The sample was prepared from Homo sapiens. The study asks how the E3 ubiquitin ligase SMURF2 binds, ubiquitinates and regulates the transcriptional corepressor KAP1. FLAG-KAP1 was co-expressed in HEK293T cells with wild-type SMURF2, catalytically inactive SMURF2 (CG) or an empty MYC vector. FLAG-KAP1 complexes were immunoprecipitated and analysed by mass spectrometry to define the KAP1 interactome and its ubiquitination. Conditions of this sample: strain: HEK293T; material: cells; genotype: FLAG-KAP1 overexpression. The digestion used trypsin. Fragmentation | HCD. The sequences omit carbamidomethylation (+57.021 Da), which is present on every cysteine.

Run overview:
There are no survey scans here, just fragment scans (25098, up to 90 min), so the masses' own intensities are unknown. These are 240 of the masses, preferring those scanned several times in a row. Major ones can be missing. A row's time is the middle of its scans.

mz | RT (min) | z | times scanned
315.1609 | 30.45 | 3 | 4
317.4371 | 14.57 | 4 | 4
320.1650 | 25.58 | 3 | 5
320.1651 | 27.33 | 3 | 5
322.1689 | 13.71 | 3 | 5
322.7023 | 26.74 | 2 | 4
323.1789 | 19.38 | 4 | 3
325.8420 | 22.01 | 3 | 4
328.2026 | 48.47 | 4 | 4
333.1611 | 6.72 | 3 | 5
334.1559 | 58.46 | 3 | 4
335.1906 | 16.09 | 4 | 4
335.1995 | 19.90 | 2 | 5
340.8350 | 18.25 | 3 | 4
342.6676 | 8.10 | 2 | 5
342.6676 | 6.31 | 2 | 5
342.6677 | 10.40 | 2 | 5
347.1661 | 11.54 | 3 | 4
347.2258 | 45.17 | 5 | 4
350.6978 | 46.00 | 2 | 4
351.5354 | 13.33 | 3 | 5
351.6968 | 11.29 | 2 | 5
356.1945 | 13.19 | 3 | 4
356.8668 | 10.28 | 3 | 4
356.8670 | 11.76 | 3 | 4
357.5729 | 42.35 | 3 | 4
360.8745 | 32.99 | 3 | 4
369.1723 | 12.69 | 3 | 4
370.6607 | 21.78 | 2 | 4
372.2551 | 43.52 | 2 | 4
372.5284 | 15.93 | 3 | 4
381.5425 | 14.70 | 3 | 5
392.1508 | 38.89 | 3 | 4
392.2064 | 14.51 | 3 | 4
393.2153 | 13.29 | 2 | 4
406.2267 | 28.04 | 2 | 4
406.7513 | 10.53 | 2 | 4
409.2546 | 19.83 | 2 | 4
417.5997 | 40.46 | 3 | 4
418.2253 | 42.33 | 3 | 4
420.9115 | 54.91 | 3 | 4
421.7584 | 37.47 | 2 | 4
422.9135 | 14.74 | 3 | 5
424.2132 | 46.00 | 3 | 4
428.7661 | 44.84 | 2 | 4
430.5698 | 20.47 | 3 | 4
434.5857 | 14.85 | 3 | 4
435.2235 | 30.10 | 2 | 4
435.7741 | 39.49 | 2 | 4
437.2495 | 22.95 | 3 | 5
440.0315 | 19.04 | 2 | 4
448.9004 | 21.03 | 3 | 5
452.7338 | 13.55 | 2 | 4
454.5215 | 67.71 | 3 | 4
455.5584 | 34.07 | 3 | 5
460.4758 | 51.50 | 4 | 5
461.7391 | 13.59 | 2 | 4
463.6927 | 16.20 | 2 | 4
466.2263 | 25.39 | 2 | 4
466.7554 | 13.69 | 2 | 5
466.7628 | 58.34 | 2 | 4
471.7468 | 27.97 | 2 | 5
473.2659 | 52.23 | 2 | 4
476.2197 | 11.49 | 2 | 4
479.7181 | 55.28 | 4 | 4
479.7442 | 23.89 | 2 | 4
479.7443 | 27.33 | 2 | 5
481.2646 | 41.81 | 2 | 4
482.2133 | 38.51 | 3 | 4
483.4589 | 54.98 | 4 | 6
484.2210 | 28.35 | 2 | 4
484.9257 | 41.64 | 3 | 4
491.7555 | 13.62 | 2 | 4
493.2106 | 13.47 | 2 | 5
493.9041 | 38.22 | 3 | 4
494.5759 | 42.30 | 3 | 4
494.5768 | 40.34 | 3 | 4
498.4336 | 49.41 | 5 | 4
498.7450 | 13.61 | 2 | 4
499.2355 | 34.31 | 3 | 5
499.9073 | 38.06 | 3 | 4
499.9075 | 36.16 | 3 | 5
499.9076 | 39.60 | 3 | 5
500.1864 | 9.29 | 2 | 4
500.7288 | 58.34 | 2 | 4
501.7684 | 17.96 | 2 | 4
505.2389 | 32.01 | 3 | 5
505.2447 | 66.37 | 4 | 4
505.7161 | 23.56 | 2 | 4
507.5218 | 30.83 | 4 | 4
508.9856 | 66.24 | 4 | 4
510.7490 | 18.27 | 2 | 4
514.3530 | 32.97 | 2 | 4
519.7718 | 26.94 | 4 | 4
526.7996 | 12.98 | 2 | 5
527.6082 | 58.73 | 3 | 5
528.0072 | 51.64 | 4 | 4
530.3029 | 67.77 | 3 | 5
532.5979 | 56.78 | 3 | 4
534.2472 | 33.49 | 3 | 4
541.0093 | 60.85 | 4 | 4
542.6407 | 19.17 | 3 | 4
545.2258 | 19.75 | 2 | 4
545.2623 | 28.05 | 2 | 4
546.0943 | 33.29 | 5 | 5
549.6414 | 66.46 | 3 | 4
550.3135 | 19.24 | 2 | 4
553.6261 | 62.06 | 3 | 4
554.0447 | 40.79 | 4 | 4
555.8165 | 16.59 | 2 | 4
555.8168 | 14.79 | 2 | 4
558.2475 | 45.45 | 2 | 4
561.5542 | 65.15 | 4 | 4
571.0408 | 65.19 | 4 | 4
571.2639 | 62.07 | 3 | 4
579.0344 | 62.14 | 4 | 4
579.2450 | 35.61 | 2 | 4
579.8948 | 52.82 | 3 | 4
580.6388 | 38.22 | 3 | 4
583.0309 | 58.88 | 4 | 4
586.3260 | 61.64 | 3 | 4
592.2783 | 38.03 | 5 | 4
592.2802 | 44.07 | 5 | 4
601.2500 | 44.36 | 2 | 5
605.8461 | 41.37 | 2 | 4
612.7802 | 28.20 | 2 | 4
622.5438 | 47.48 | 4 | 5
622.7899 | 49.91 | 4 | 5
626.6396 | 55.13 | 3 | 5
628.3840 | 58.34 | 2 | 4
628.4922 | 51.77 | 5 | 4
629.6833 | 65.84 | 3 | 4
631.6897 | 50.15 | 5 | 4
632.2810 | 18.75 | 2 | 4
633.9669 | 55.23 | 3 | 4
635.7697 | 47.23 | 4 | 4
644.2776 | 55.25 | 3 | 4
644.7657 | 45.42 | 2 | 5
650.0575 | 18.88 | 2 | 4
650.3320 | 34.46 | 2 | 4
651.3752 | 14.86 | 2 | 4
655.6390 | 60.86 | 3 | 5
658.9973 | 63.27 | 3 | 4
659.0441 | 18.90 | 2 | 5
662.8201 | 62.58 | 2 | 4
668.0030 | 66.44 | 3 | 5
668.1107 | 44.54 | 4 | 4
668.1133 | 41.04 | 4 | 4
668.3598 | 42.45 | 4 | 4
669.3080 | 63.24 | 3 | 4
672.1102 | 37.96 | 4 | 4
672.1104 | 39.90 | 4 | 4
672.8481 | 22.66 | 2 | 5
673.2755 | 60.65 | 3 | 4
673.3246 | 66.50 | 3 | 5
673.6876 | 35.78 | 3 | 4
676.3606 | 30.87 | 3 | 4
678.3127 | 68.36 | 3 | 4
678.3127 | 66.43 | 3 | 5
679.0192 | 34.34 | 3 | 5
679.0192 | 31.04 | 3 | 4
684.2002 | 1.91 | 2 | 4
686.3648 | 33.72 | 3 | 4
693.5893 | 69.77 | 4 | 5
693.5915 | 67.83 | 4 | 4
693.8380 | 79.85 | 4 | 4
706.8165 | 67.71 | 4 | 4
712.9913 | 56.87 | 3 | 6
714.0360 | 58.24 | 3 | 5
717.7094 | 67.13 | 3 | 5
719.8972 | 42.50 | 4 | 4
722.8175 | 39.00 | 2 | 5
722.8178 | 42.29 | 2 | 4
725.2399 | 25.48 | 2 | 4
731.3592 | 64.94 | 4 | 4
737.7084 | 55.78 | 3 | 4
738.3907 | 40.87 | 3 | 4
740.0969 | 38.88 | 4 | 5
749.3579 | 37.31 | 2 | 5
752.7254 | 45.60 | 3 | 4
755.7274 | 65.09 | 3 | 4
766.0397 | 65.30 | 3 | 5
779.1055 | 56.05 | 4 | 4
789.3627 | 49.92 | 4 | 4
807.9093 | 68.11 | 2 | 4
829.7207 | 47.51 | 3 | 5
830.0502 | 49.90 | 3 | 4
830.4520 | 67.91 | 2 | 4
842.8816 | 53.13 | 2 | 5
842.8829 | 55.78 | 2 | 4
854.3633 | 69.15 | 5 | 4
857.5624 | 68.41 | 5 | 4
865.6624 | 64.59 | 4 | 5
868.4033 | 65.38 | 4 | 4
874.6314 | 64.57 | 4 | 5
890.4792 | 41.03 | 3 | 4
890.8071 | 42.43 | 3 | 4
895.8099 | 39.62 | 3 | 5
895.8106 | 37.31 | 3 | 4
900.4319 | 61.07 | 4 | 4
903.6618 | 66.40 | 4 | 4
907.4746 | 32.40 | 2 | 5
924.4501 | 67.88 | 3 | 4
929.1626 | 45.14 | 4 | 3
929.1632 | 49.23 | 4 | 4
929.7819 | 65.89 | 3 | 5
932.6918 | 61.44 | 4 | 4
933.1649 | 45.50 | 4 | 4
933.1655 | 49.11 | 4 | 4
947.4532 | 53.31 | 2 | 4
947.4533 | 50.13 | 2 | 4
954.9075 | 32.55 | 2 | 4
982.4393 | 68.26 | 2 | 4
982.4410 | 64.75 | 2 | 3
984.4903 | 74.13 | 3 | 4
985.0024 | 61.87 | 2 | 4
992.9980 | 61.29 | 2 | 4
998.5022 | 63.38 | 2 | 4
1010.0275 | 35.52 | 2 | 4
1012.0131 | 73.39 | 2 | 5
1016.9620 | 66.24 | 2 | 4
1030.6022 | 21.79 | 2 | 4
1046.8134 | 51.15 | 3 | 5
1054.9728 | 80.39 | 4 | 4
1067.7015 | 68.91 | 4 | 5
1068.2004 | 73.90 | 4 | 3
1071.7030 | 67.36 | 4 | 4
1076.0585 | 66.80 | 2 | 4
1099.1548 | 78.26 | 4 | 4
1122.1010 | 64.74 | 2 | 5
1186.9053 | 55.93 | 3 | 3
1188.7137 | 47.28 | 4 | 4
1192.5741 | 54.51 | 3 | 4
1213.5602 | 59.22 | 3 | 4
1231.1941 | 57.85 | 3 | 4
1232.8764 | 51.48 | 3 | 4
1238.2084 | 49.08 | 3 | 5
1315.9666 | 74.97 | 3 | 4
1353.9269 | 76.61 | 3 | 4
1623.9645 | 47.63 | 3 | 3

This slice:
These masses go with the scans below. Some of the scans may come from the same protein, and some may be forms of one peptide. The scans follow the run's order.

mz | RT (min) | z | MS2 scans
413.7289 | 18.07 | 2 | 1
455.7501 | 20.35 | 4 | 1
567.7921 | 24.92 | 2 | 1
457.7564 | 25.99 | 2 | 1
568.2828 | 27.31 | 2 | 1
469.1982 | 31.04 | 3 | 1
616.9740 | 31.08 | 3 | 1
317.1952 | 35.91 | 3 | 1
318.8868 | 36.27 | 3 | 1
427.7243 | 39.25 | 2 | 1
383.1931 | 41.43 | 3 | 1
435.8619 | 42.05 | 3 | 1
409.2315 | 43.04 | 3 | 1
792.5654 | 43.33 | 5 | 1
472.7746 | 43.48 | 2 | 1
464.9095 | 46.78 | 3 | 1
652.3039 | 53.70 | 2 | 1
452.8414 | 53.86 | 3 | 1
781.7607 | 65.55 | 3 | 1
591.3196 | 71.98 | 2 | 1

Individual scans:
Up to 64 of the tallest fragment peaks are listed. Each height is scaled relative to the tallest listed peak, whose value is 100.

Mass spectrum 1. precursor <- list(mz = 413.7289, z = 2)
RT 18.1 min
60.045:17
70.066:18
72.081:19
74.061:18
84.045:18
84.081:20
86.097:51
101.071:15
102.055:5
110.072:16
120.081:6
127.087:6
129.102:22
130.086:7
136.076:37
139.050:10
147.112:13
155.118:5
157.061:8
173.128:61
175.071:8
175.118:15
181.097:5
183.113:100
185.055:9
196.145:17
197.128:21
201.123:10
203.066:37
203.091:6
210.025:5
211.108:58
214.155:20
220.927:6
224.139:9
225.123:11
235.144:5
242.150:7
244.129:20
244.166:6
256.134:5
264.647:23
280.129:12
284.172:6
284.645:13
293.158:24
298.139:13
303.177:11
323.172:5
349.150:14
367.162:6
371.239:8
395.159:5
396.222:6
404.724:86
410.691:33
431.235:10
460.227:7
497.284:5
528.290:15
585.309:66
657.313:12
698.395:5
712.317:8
Assigned peaks: Imm-P 70.066, Imm-Q-NH3 84.045, Imm-L/I 86.097, a1 101.071, y1 175.118, a2 214.155, b2-H2O 224.139, b2-NH3 225.123, b2 242.150, y4-NH3^2 256.134, y4^2 264.647, y5-NH3^2 284.645, y5^2 293.158, y2 303.177, b4 396.222, precursor-H2O^2 404.724, y3 431.235, y4 528.290, y5 585.309, y6 698.395
First choice: QLGPQQR 99%
From: Zinc finger protein 251 (ZNF251, Q9BRH9)

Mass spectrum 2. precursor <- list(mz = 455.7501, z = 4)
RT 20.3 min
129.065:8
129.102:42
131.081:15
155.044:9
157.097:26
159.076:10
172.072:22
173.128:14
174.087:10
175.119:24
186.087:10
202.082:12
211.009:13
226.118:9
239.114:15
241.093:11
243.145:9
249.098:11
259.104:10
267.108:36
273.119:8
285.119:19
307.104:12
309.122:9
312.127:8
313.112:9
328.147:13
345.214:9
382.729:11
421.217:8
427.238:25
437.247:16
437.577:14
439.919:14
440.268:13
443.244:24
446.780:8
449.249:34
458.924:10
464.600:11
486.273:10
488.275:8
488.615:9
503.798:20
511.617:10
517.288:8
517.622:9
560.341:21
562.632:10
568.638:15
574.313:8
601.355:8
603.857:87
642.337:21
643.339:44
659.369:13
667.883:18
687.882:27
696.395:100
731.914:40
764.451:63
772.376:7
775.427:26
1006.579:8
Assigned peaks: internal AG 129.065, a2 129.102, internal SA-CO 131.081, b2 157.097, internal SA 159.076, internal GN 172.072, internal NS-CO 174.087, y1 175.119, internal GQ 186.087, internal NS 202.082, internal GNS-H2O 241.093, a3 243.145, internal GNS 259.104, internal NSA 273.119, y6^2 382.729, y3 440.268, y7^2 446.780, y12^3 464.600, y13^3 488.275, y8^2 503.798, y14^3 517.288, y14^3+i 517.622, y9^2 560.341, y16^3 574.313, y10^2 603.857, y11-NH3^2 659.369, y11^2 667.883, y12-NH3^2 687.882, y12^2 696.395, y13^2 731.914, y6 764.451, y14^2 775.427, y8 1006.579
First choice: VGNSAGQSLNKPNIHKR 90%
From: Zinc finger protein 251 (ZNF251, Q9BRH9)

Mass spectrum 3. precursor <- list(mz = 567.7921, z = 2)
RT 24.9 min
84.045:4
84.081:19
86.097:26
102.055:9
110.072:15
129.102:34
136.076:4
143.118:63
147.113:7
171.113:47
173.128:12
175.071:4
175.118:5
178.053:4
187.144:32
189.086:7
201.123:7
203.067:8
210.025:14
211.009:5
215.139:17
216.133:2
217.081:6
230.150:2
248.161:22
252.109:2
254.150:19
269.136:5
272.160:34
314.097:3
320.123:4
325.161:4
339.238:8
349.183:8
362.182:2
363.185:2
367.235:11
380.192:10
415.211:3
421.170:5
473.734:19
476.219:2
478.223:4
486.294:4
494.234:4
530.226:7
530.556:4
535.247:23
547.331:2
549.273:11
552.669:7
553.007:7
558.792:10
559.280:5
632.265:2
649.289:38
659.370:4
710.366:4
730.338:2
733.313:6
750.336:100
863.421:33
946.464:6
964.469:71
Assigned peaks: Imm-E-H2O 84.045, Imm-L/I 86.097, Imm-E 102.055, a2 143.118, b2 171.113, internal VT-CO 173.128, internal SS 175.071, y1 175.118, internal TL-CO 187.144, internal ES-CO 189.086, internal VT 201.123, internal TL 215.139, internal ES 217.081, b3-H2O 254.150, b3 272.160, y3 349.183, b4-H2O 367.235, y9-H2O^2 473.734, y4 478.223, b5 486.294, y5 535.247, precursor-NH3^2 559.280, y6-NH3 632.265, y6 649.289, y7-NH3 733.313, y7 750.336, y8 863.421, y9-H2O 946.464, y9 964.469
First choice: AVTLTNGESSR 99%
From: Zinc finger protein 34 (ZNF34, Q8IZ26)

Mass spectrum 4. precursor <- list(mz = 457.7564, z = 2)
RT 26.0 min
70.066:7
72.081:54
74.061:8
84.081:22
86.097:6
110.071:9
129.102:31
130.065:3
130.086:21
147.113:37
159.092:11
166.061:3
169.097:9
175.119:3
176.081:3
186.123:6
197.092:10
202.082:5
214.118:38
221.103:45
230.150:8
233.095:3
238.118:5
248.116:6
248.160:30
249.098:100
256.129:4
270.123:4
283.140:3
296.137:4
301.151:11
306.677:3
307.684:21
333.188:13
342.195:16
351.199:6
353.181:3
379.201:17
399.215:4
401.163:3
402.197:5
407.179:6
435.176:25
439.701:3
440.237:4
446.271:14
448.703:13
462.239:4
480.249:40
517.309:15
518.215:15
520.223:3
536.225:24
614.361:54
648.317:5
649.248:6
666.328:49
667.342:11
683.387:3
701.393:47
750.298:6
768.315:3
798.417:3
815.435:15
Assigned peaks: Imm-P 70.066, Imm-V 72.081, Imm-T 74.061, Imm-L/I 86.097, y1 175.119, a2 186.123, b2-NH3 197.092, b2 214.118, internal SPA-H2O 238.118, internal SPA 256.129, b3-H2O 283.140, b3 301.151, y6^2 307.684, y3 333.188, y7-H2O^2 342.195, y7^2 351.199, y8-H2O^2 399.215, y4 446.271, y5 517.309, y6 614.361, y7-H2O 683.387, y7 701.393, y8-NH3 798.417, y8 815.435
First choice: VNSPALGTR 99%
From: Zinc finger protein 34 (ZNF34, Q8IZ26)

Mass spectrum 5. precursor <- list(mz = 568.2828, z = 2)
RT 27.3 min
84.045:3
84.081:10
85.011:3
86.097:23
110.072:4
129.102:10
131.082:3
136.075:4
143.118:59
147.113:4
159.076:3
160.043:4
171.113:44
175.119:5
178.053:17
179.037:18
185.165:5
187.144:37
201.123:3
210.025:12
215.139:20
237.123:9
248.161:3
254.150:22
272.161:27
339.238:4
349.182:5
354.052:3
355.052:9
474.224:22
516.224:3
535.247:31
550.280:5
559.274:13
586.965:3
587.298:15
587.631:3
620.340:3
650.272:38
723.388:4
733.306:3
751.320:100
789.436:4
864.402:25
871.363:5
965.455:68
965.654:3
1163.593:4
Relative to scan 3, this peptide measures about 0.98 Da heavier. The peaks in common include that scan's b2, b3, y1, y3 and y5. Shifted by that mass: scan 3's y6 to 650.272, y7 to 751.320, y8 to 864.402, y9 to 965.455.
Assigned peaks: Imm-E-H2O 84.045, Imm-L/I 86.097, a2 143.118, b2 171.113, y1 175.119, internal TL-CO 187.144, internal VT 201.123, internal TL 215.139, b3-H2O 254.150, b3 272.161, y3 349.182, y9-H2O^2 474.224, y5 535.247, precursor-H2O^2 559.274, y6 650.272, y7-H2O 733.306, y7 751.320, y8 864.402, y9 965.455
First choice: AVTLTN[Deamidated]GESSR 99%
From: Zinc finger protein 34 (ZNF34, Q8IZ26)

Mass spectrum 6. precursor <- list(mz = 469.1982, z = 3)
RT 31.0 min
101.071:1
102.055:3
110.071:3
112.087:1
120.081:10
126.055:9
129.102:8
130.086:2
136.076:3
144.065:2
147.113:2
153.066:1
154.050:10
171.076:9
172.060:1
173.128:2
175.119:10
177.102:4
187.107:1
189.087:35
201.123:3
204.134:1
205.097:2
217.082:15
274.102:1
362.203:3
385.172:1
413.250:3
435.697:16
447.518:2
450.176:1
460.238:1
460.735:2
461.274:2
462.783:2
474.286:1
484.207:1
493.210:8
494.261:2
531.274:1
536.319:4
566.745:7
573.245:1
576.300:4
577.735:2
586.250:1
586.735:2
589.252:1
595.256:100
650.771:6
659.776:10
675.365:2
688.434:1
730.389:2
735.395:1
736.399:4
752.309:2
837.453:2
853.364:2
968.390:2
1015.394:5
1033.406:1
Assigned peaks: Imm-E 102.055, Imm-R-NH3 112.087, Imm-F 120.081, Imm-Y 136.076, y1 175.119, internal GF-CO 177.102, a2 189.087, internal GF 205.097, b2 217.082, b3 274.102, y5^2 385.172, y6^2 435.697, y3 450.176, y7-H2O^2 484.207, y7^2 493.210, y8^2 566.745, y9-H2O^2 586.250, y4-NH3 589.252, y9^2 595.256, y10-H2O^2 650.771, y10^2 659.776, y5-NH3 752.309, y6-NH3 853.364, y7-NH3 968.390
First choice: SEGFDTYRCDR 99%
From: Proliferating cell nuclear antigen (PCNA, P12004)

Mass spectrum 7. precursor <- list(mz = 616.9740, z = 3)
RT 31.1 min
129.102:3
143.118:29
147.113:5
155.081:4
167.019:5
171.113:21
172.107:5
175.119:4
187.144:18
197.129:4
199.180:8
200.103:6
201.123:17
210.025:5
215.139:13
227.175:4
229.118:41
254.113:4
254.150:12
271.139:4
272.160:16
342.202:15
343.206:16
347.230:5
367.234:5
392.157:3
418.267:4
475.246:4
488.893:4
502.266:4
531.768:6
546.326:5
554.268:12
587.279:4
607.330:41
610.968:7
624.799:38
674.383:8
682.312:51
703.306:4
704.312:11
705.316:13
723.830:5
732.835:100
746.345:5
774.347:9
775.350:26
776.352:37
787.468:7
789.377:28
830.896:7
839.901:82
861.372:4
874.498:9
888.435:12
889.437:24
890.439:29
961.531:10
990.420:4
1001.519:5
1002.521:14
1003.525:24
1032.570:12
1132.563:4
Relative to scan 5, this peptide measures about 713.35 Da heavier. Recurring here: scan 5's b2, b3 and y1.
Assigned peaks: a2 143.118, b2 171.113, y1 175.119, internal TL-CO 187.144, internal TL-H2O 197.129, internal VT 201.123, internal TL 215.139, b3-H2O 254.150, b3 272.160, b4-H2O 367.234, y10^2 531.768, y11-H2O^2 587.279, precursor-H2O^3 610.968, y12^2 624.799, y13^2 682.312, y14-H2O^2 723.830, y14^2 732.835, y15^2 789.377, y16-H2O^2 830.896, y16^2 839.901, y17^2 889.437
First choice: AVTLTN[Deamidated]GESSRESGGNLR 90%
From: Zinc finger protein 34 (ZNF34, Q8IZ26)

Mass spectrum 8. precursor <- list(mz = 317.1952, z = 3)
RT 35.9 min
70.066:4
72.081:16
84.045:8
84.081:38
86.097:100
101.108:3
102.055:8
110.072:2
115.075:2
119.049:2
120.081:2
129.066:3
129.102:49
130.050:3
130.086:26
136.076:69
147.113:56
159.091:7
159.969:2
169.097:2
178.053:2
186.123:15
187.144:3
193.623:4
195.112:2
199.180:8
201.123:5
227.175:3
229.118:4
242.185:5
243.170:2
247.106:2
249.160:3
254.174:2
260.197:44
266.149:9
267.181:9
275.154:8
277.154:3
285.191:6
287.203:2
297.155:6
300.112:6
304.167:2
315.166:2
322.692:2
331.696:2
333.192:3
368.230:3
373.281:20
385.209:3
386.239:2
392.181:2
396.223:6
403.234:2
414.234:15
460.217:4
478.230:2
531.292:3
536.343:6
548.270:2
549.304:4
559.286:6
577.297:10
Assigned peaks: Imm-V 72.081, Imm-E-H2O 84.045, Imm-K-NH3 84.081, Imm-L/I 86.097, Imm-K 101.108, Imm-E 102.055, y1-H2O 129.102, y1-NH3 130.086, Imm-Y 136.076, y1 147.113, b2-NH3 169.097, b2 186.123, y3^2 187.144, internal LL-CO 199.180, internal VE-CO 201.123, internal LL 227.175, internal VE 229.118, y2-H2O 242.185, y2-NH3 243.170, internal YL-CO 249.160, y2 260.197, b3-H2O 267.181, internal YL 277.154, b3 285.191, y3 373.281, a4 386.239, internal VEY 392.181, b4-H2O 396.223, b4 414.234, y4 536.343, a5 549.304, b5-H2O 559.286, b5 577.297
First choice: GKVEYLLK 99%
From: Chromobox protein homolog 1 (CBX1, P83916)

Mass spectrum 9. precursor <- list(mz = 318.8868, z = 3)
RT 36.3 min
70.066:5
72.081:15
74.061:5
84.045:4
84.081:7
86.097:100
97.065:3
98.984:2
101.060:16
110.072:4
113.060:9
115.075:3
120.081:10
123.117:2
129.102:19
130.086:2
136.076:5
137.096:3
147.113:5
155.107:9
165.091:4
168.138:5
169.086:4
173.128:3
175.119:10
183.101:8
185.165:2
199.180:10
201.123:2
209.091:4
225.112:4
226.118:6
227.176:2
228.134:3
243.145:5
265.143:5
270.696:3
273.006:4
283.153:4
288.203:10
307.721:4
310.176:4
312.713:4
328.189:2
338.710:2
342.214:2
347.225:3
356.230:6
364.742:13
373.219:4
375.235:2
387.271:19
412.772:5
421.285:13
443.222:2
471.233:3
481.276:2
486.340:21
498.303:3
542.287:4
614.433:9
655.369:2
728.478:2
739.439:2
Assigned peaks: Imm-V 72.081, Imm-K-NH3 84.081, Imm-L/I 86.097, y1 175.119, a2 199.180, b2 227.176, internal LN 228.134, internal NK 243.145, y2 288.203, y5^2 307.721, internal NKV 342.214, y6-NH3^2 356.230, y6^2 364.742, y3 387.271, y7-NH3^2 412.772, y7^2 421.285, y4 486.340, y5 614.433, y6 728.478
First choice: LLNKVVLR 99%
From: Cell division cycle and apoptosis regulator protein 1 (CCAR1, Q8IX12)

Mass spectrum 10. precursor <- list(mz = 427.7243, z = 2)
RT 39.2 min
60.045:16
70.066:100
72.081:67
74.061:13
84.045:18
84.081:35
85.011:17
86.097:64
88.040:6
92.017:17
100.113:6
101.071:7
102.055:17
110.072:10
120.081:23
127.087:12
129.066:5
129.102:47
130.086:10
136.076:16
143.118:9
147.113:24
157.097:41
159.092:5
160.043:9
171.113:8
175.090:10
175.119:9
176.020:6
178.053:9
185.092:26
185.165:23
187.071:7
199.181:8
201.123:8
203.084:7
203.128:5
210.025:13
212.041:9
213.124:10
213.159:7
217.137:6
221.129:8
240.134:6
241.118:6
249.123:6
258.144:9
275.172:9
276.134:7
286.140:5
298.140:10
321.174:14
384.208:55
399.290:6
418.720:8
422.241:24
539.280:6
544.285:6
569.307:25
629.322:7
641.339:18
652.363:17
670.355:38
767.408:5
Assigned peaks: a1 60.045, Imm-P 70.066, Imm-T 74.061, Imm-Q-NH3 84.045, Imm-K-NH3 84.081, Imm-Q 101.071, Imm-F 120.081, y1-H2O 129.102, y1-NH3 130.086, y1 147.113, a2 157.097, b2 185.092, a3 258.144, y2 275.172, b3 286.140, y6^2 384.208, precursor-H2O^2 418.720, y3 422.241, y4 569.307, y5 670.355, y6 767.408
First choice: SPTFFQK 99%
From: E3 ubiquitin-protein ligase TRIM37 (TRIM37, O94972)

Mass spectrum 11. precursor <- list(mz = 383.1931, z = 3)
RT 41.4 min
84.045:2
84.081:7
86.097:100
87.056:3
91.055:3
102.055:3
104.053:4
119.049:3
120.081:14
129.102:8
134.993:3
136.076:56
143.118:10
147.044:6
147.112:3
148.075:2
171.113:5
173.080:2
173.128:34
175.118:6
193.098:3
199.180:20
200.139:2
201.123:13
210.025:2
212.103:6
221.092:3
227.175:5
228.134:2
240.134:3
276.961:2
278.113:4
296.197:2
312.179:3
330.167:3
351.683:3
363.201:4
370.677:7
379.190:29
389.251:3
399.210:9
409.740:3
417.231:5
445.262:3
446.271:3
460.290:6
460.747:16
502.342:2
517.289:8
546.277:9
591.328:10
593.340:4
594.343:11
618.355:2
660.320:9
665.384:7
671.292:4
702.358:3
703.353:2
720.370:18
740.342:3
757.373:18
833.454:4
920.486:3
Assigned peaks: Imm-L/I 86.097, Imm-N 87.056, Imm-F 120.081, Imm-Y 136.076, internal GI-CO 143.118, internal GI 171.113, y1 175.118, a2 193.098, internal PN 212.103, b2 221.092, internal GGI 228.134, b3 278.113, y2 312.179, y6-NH3^2 370.677, y6^2 379.190, y3 399.210, y4 546.277, y5 660.320, y6-NH3 740.342, y6 757.373
First choice: YGGIPNFSHR 99%
From: Trimethylguanosine synthase (TGS1, Q96RS0)

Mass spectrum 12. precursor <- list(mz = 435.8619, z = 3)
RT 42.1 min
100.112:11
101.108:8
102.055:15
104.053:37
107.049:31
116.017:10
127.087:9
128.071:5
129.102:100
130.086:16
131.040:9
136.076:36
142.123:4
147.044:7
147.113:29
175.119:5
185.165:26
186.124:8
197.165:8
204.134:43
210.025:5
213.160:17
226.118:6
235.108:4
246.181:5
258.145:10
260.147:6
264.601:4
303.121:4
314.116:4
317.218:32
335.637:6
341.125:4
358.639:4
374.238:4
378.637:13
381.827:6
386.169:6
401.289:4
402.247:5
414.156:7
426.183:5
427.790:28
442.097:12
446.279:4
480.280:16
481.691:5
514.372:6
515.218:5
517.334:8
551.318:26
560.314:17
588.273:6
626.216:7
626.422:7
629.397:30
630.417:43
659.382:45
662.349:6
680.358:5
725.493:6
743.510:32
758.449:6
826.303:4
Assigned peaks: Imm-K 101.108, Imm-E 102.055, Imm-M 104.053, y1-H2O 129.102, y1-NH3 130.086, Imm-Y 136.076, y1 147.113, y2-H2O 186.124, y2 204.134, y3 317.218, b3 442.097, y4 480.280, y5 551.318, b5 626.216, y6-H2O 662.349, y6 680.358, b7 826.303
First choice: MKEIAEAYLGK + an iron(III) ion in place of three protons (+52.911 Da) (site open) 90%
From: Heat shock cognate 71 kDa protein (HSPA8, P11142)

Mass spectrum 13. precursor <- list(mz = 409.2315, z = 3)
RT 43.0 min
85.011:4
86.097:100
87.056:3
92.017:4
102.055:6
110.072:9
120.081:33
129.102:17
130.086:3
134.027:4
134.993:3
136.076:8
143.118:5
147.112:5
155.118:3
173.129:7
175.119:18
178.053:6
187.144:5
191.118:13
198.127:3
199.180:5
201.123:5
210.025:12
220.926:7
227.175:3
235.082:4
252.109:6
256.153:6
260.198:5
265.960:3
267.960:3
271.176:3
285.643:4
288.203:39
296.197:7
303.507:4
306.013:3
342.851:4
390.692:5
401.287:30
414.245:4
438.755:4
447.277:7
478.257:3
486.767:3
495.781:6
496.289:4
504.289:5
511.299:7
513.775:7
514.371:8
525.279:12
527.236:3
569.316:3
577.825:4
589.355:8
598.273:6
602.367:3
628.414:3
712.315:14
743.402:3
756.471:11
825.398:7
Assigned peaks: Imm-L/I 86.097, Imm-N 87.056, Imm-H 110.072, Imm-F 120.081, y1 175.119, a2 191.118, internal LI-CO 199.180, internal LI 227.175, internal NH 252.109, y2-NH3 271.176, y2 288.203, y3 401.287, y8-NH3^2 438.755, y9-NH3^2 495.781, y9^2 504.289, y4 514.371, b5 527.236, y10-NH3^2 569.316, y10^2 577.825, b6 598.273, y5 628.414, b7 712.315, y7 756.471, b8 825.398
First choice: AFNHGANLILR 99%
From: Zinc finger protein 251 (ZNF251, Q9BRH9)

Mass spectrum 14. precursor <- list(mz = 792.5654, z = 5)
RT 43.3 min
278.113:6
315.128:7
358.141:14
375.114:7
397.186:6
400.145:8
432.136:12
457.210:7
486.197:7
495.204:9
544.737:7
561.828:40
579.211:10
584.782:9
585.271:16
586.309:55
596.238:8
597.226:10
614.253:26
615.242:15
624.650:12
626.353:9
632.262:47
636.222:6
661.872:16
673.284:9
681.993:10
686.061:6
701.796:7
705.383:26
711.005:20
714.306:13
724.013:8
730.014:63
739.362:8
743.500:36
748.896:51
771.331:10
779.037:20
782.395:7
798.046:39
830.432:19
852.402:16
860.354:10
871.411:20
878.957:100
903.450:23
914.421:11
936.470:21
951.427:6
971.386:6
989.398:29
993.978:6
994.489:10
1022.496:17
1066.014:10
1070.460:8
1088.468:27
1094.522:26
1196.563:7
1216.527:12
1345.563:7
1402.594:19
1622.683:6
Assigned peaks: -
First choice: no peptide assigned

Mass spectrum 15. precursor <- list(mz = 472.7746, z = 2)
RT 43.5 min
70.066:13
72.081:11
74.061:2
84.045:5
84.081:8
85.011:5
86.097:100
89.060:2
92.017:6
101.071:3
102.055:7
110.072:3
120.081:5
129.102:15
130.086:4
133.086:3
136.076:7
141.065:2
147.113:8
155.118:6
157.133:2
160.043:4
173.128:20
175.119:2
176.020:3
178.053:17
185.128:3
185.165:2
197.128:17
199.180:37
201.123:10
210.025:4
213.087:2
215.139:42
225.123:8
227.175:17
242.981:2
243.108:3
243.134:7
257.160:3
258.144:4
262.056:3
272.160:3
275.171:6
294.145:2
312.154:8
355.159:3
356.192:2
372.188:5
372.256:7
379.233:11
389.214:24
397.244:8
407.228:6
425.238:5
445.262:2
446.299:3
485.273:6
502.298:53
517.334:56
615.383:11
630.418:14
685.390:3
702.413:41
Assigned peaks: Imm-E-H2O 84.045, Imm-K-NH3 84.081, Imm-L/I 86.097, Imm-Q 101.071, a1 102.055, y1-H2O 129.102, y1-NH3 130.086, y1 147.113, internal LS-CO 173.128, internal IL-CO 199.180, internal LS 201.123, a2 215.139, b2-H2O 225.123, internal IL 227.175, internal NQ 243.108, b2 243.134, y2-H2O 257.160, y2-NH3 258.144, y2 275.171, b3-H2O 312.154, internal LNQ 356.192, y3-NH3 372.188, y3 389.214, b4-H2O 425.238, y4-NH3 485.273, y4 502.298, y5 615.383, y6-NH3 685.390, y6 702.413
First choice: ELSILNQK 99%
From: Zinc finger protein 251 (ZNF251, Q9BRH9)

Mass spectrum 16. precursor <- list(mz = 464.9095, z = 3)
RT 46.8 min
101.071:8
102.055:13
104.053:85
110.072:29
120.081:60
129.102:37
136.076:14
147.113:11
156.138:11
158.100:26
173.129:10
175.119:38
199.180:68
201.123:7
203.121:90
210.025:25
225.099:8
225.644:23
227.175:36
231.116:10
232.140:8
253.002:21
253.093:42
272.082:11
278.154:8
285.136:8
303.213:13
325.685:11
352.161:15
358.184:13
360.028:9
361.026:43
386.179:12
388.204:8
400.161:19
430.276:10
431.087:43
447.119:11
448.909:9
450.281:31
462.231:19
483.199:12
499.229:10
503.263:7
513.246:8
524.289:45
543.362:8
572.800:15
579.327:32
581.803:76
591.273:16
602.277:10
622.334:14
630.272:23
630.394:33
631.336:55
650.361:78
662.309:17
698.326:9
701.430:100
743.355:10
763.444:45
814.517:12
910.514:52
Assigned peaks: Imm-E 102.055, Imm-M 104.053, Imm-H 110.072, Imm-F 120.081, y1 175.119, a2 203.121, internal N[Deamidated]H-CO 225.099, y3^2 225.644, b2 231.116, internal N[Deamidated]H 253.093, internal HF 285.136, y2 303.213, y5^2 325.685, internal VN[Deamidated]H 352.161, y9^3 388.204, internal N[Deamidated]HF 400.161, y3 450.281, b4 483.199, internal VN[Deamidated]HF 499.229, internal N[Deamidated]HFI 513.246, y8^2 524.289, y9-H2O^2 572.800, y4 579.327, y9^2 581.803, a5 602.277, y10-H2O^2 622.334, b5 630.272, y10^2 631.336, y5 650.361, b6 743.355, y6 763.444, y7 910.514
First choice: MVN[Deamidated]HFIAEFKR 99%
From: Heat shock cognate 71 kDa protein (HSPA8, P11142)

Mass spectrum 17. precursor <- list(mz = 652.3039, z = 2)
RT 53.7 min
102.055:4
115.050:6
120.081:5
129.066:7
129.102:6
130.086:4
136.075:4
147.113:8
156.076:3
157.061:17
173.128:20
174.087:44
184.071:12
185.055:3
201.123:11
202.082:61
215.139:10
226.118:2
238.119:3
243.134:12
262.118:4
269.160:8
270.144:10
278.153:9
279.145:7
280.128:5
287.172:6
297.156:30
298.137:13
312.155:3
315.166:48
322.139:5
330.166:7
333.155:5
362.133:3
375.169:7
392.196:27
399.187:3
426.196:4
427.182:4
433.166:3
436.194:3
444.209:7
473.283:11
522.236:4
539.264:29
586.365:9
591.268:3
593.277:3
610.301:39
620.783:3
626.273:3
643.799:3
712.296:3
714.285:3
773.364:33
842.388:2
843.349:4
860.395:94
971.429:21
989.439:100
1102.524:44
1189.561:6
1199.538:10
Assigned peaks: Imm-E 102.055, Imm-F 120.081, y1-H2O 129.102, y1-NH3 130.086, Imm-Y 136.075, y1 147.113, internal SL-CO 173.128, a2 174.087, b2-H2O 184.071, b2-NH3 185.055, internal SL 201.123, b2 202.082, internal LE-CO 215.139, internal LE 243.134, internal FN 262.118, y2 278.153, a3 287.172, b3-H2O 297.156, b3-NH3 298.137, internal SLE-H2O 312.155, b3 315.166, internal SYA 322.139, internal SLE 330.166, internal AFN 333.155, y3-NH3 375.169, y3 392.196, b4-H2O 426.196, b4-NH3 427.182, b4 444.209, y4-NH3 522.236, y4 539.264, y5-NH3 593.277, y5 610.301, y6 773.364, y7-H2O 842.388, y7 860.395, y8-H2O 971.429, y8 989.439, y9 1102.524, y10 1189.561
First choice: NSLESYAFNMK 99%
From: Heat shock cognate 71 kDa protein (HSPA8, P11142)

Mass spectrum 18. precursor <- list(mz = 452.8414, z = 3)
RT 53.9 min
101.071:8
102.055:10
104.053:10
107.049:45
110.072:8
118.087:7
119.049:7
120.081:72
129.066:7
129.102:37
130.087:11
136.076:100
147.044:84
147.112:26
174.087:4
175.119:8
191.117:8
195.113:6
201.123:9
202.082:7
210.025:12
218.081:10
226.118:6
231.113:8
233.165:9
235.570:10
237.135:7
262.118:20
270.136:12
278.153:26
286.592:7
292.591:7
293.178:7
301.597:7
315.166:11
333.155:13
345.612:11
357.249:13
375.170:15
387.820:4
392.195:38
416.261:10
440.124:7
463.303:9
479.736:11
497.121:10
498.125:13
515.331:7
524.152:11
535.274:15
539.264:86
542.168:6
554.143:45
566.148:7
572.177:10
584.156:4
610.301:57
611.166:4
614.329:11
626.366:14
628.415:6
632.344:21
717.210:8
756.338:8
Against scan 17, the neutral mass is about 52.91 Da heavier. Shared peaks include that scan's b2, b3, y1, y2, y3, y4 and y5. Moved by the same mass: that scan's b4 to 497.121.
Assigned peaks: Imm-M 104.053, Imm-F 120.081, y1-H2O 129.102, y1-NH3 130.087, Imm-Y 136.076, y1 147.112, a2 174.087, internal SL 201.123, b2 202.082, internal FN 262.118, y4^2 270.136, y2 278.153, b3 315.166, internal AFN 333.155, y3-NH3 375.170, y3 392.195, b4 497.121, y4 539.264, b5-H2O 566.148, b5 584.156, y5 610.301, y6-NH3 756.338
First choice: NSLESYAFNMK with an iron(III) ion in place of three protons (+52.911 Da) (unlocalised) 90%
From: Heat shock cognate 71 kDa protein (HSPA8, P11142)

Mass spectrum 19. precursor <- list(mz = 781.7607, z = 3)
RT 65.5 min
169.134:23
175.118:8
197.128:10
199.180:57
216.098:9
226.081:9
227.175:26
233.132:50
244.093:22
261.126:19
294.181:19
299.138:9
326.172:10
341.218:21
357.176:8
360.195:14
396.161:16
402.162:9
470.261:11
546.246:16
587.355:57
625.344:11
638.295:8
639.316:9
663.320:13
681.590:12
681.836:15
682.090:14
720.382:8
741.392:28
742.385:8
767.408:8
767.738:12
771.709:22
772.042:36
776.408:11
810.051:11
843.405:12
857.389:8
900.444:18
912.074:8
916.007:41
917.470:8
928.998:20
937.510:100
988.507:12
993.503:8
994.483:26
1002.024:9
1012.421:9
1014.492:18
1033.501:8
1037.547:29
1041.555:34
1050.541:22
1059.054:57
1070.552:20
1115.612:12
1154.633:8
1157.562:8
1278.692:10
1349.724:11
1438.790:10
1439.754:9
Assigned peaks: y1 175.118, a2 199.180, b2 227.175, b3 341.218, internal INE 357.176, b4 470.261, y18-NH3^2 928.998, y18^2 937.510, y19^2 1002.024, y9-NH3 1041.555, y20-NH3^2 1050.541, y20^2 1059.054, y10 1115.612, y11 1278.692, y12 1349.724
First choice: IINEPTAAAIAYGLDK[Carbamyl]KVGAER 15% or IINEPTAAAIAYGLDKK[Carbamyl]VGAER 10% or none of these 75%
The site of the modification is ambiguous.
From: Heat shock cognate 71 kDa protein (HSPA8, P11142), if the peptide is right

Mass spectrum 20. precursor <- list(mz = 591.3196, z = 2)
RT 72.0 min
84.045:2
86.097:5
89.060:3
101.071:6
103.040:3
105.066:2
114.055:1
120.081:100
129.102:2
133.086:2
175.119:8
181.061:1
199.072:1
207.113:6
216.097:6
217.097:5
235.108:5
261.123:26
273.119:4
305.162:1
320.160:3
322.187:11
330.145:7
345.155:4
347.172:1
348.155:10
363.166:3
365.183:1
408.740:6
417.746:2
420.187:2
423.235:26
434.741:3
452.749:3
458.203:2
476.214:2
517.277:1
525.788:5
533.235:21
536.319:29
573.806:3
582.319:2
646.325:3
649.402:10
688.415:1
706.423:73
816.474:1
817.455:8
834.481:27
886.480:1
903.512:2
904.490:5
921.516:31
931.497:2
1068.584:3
Assigned peaks: Imm-Q-NH3 84.045, Imm-L/I 86.097, Imm-Q 101.071, b1 114.055, Imm-F 120.081, y1 175.119, internal FS-CO 207.113, internal SQ 216.097, internal FS-H2O 217.097, internal FS 235.108, b2 261.123, internal SQG 273.119, y2-NH3 305.162, a3 320.160, y2 322.187, b3-H2O 330.145, internal FSQ-H2O 345.155, b3 348.155, internal FSQ 363.166, y7-H2O^2 408.740, y7^2 417.746, internal FSQG 420.187, y3 423.235, y8-NH3^2 452.749, b4-H2O 458.203, b4 476.214, y9-H2O^2 525.788, b5 533.235, y4 536.319, precursor-H2O^2 582.319, b6 646.325, y5 649.402, y6-H2O 688.415, y6 706.423, y7-H2O 816.474, y7-NH3 817.455, y7 834.481, y8-H2O 903.512, y8-NH3 904.490, y8 921.516, y9 1068.584
First choice: [Acetyl]-AFSQGLLTFR 99%
From: Zinc finger protein 761 (ZNF761, Q86XN6)

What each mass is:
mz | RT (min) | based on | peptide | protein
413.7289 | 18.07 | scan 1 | QLGPQQR | ZNF251
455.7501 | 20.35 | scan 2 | VGNSAGQSLNKPNIHKR | ZNF251
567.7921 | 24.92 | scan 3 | AVTLTNGESSR | ZNF34
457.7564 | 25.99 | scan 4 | VNSPALGTR | ZNF34
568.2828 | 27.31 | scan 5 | AVTLTN[Deamidated]GESSR | ZNF34
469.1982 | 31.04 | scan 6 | SEGFDTYRCDR | PCNA
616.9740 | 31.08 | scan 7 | AVTLTN[Deamidated]GESSRESGGNLR | ZNF34
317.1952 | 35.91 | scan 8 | GKVEYLLK | CBX1
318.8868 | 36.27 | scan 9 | LLNKVVLR | CCAR1
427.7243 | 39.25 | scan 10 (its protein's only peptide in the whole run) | SPTFFQK | TRIM37 (rests on one peptide)
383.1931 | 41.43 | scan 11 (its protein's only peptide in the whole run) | YGGIPNFSHR | TGS1 (rests on one peptide)
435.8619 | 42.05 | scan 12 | MKEIAEAYLGK + an iron(III) ion in place of three protons (+52.911 Da) (site open) | HSPA8
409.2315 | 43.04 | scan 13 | AFNHGANLILR | ZNF251
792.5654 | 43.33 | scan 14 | not assigned | -
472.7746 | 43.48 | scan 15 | ELSILNQK | ZNF251
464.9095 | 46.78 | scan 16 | MVN[Deamidated]HFIAEFKR | HSPA8
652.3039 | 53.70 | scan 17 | NSLESYAFNMK | HSPA8
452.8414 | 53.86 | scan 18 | NSLESYAFNMK plus an iron(III) ion in place of three protons (+52.911 Da), site not determined | HSPA8
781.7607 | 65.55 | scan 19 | IINEPTAAAIAYGLDK[Carbamyl]KVGAER (only a guess) | HSPA8, if the peptide is right
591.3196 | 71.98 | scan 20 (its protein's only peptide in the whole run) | [Acetyl]-AFSQGLLTFR | ZNF761 (rests on one peptide)

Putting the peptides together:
- Scans 1, 2, 13 and 15: 4 peptides of Zinc finger protein 251 (ZNF251, Q9BRH9). These scans cover residues 31-37, 101-108, 147-163 and 546-556 of its 671 residues.
- Scans 3, 4, 5 and 7: 3 peptides of Zinc finger protein 34 (ZNF34, Q8IZ26). These scans cover residues 111-119 and 166-183 of its 560 residues.
- Scans 12, 16, 17 and 18: 3 peptides of Heat shock cognate 71 kDa protein (HSPA8, P11142). These scans cover residues 127-137, 237-247 and 540-550 of its 646 residues. Scan 19 may belong here too.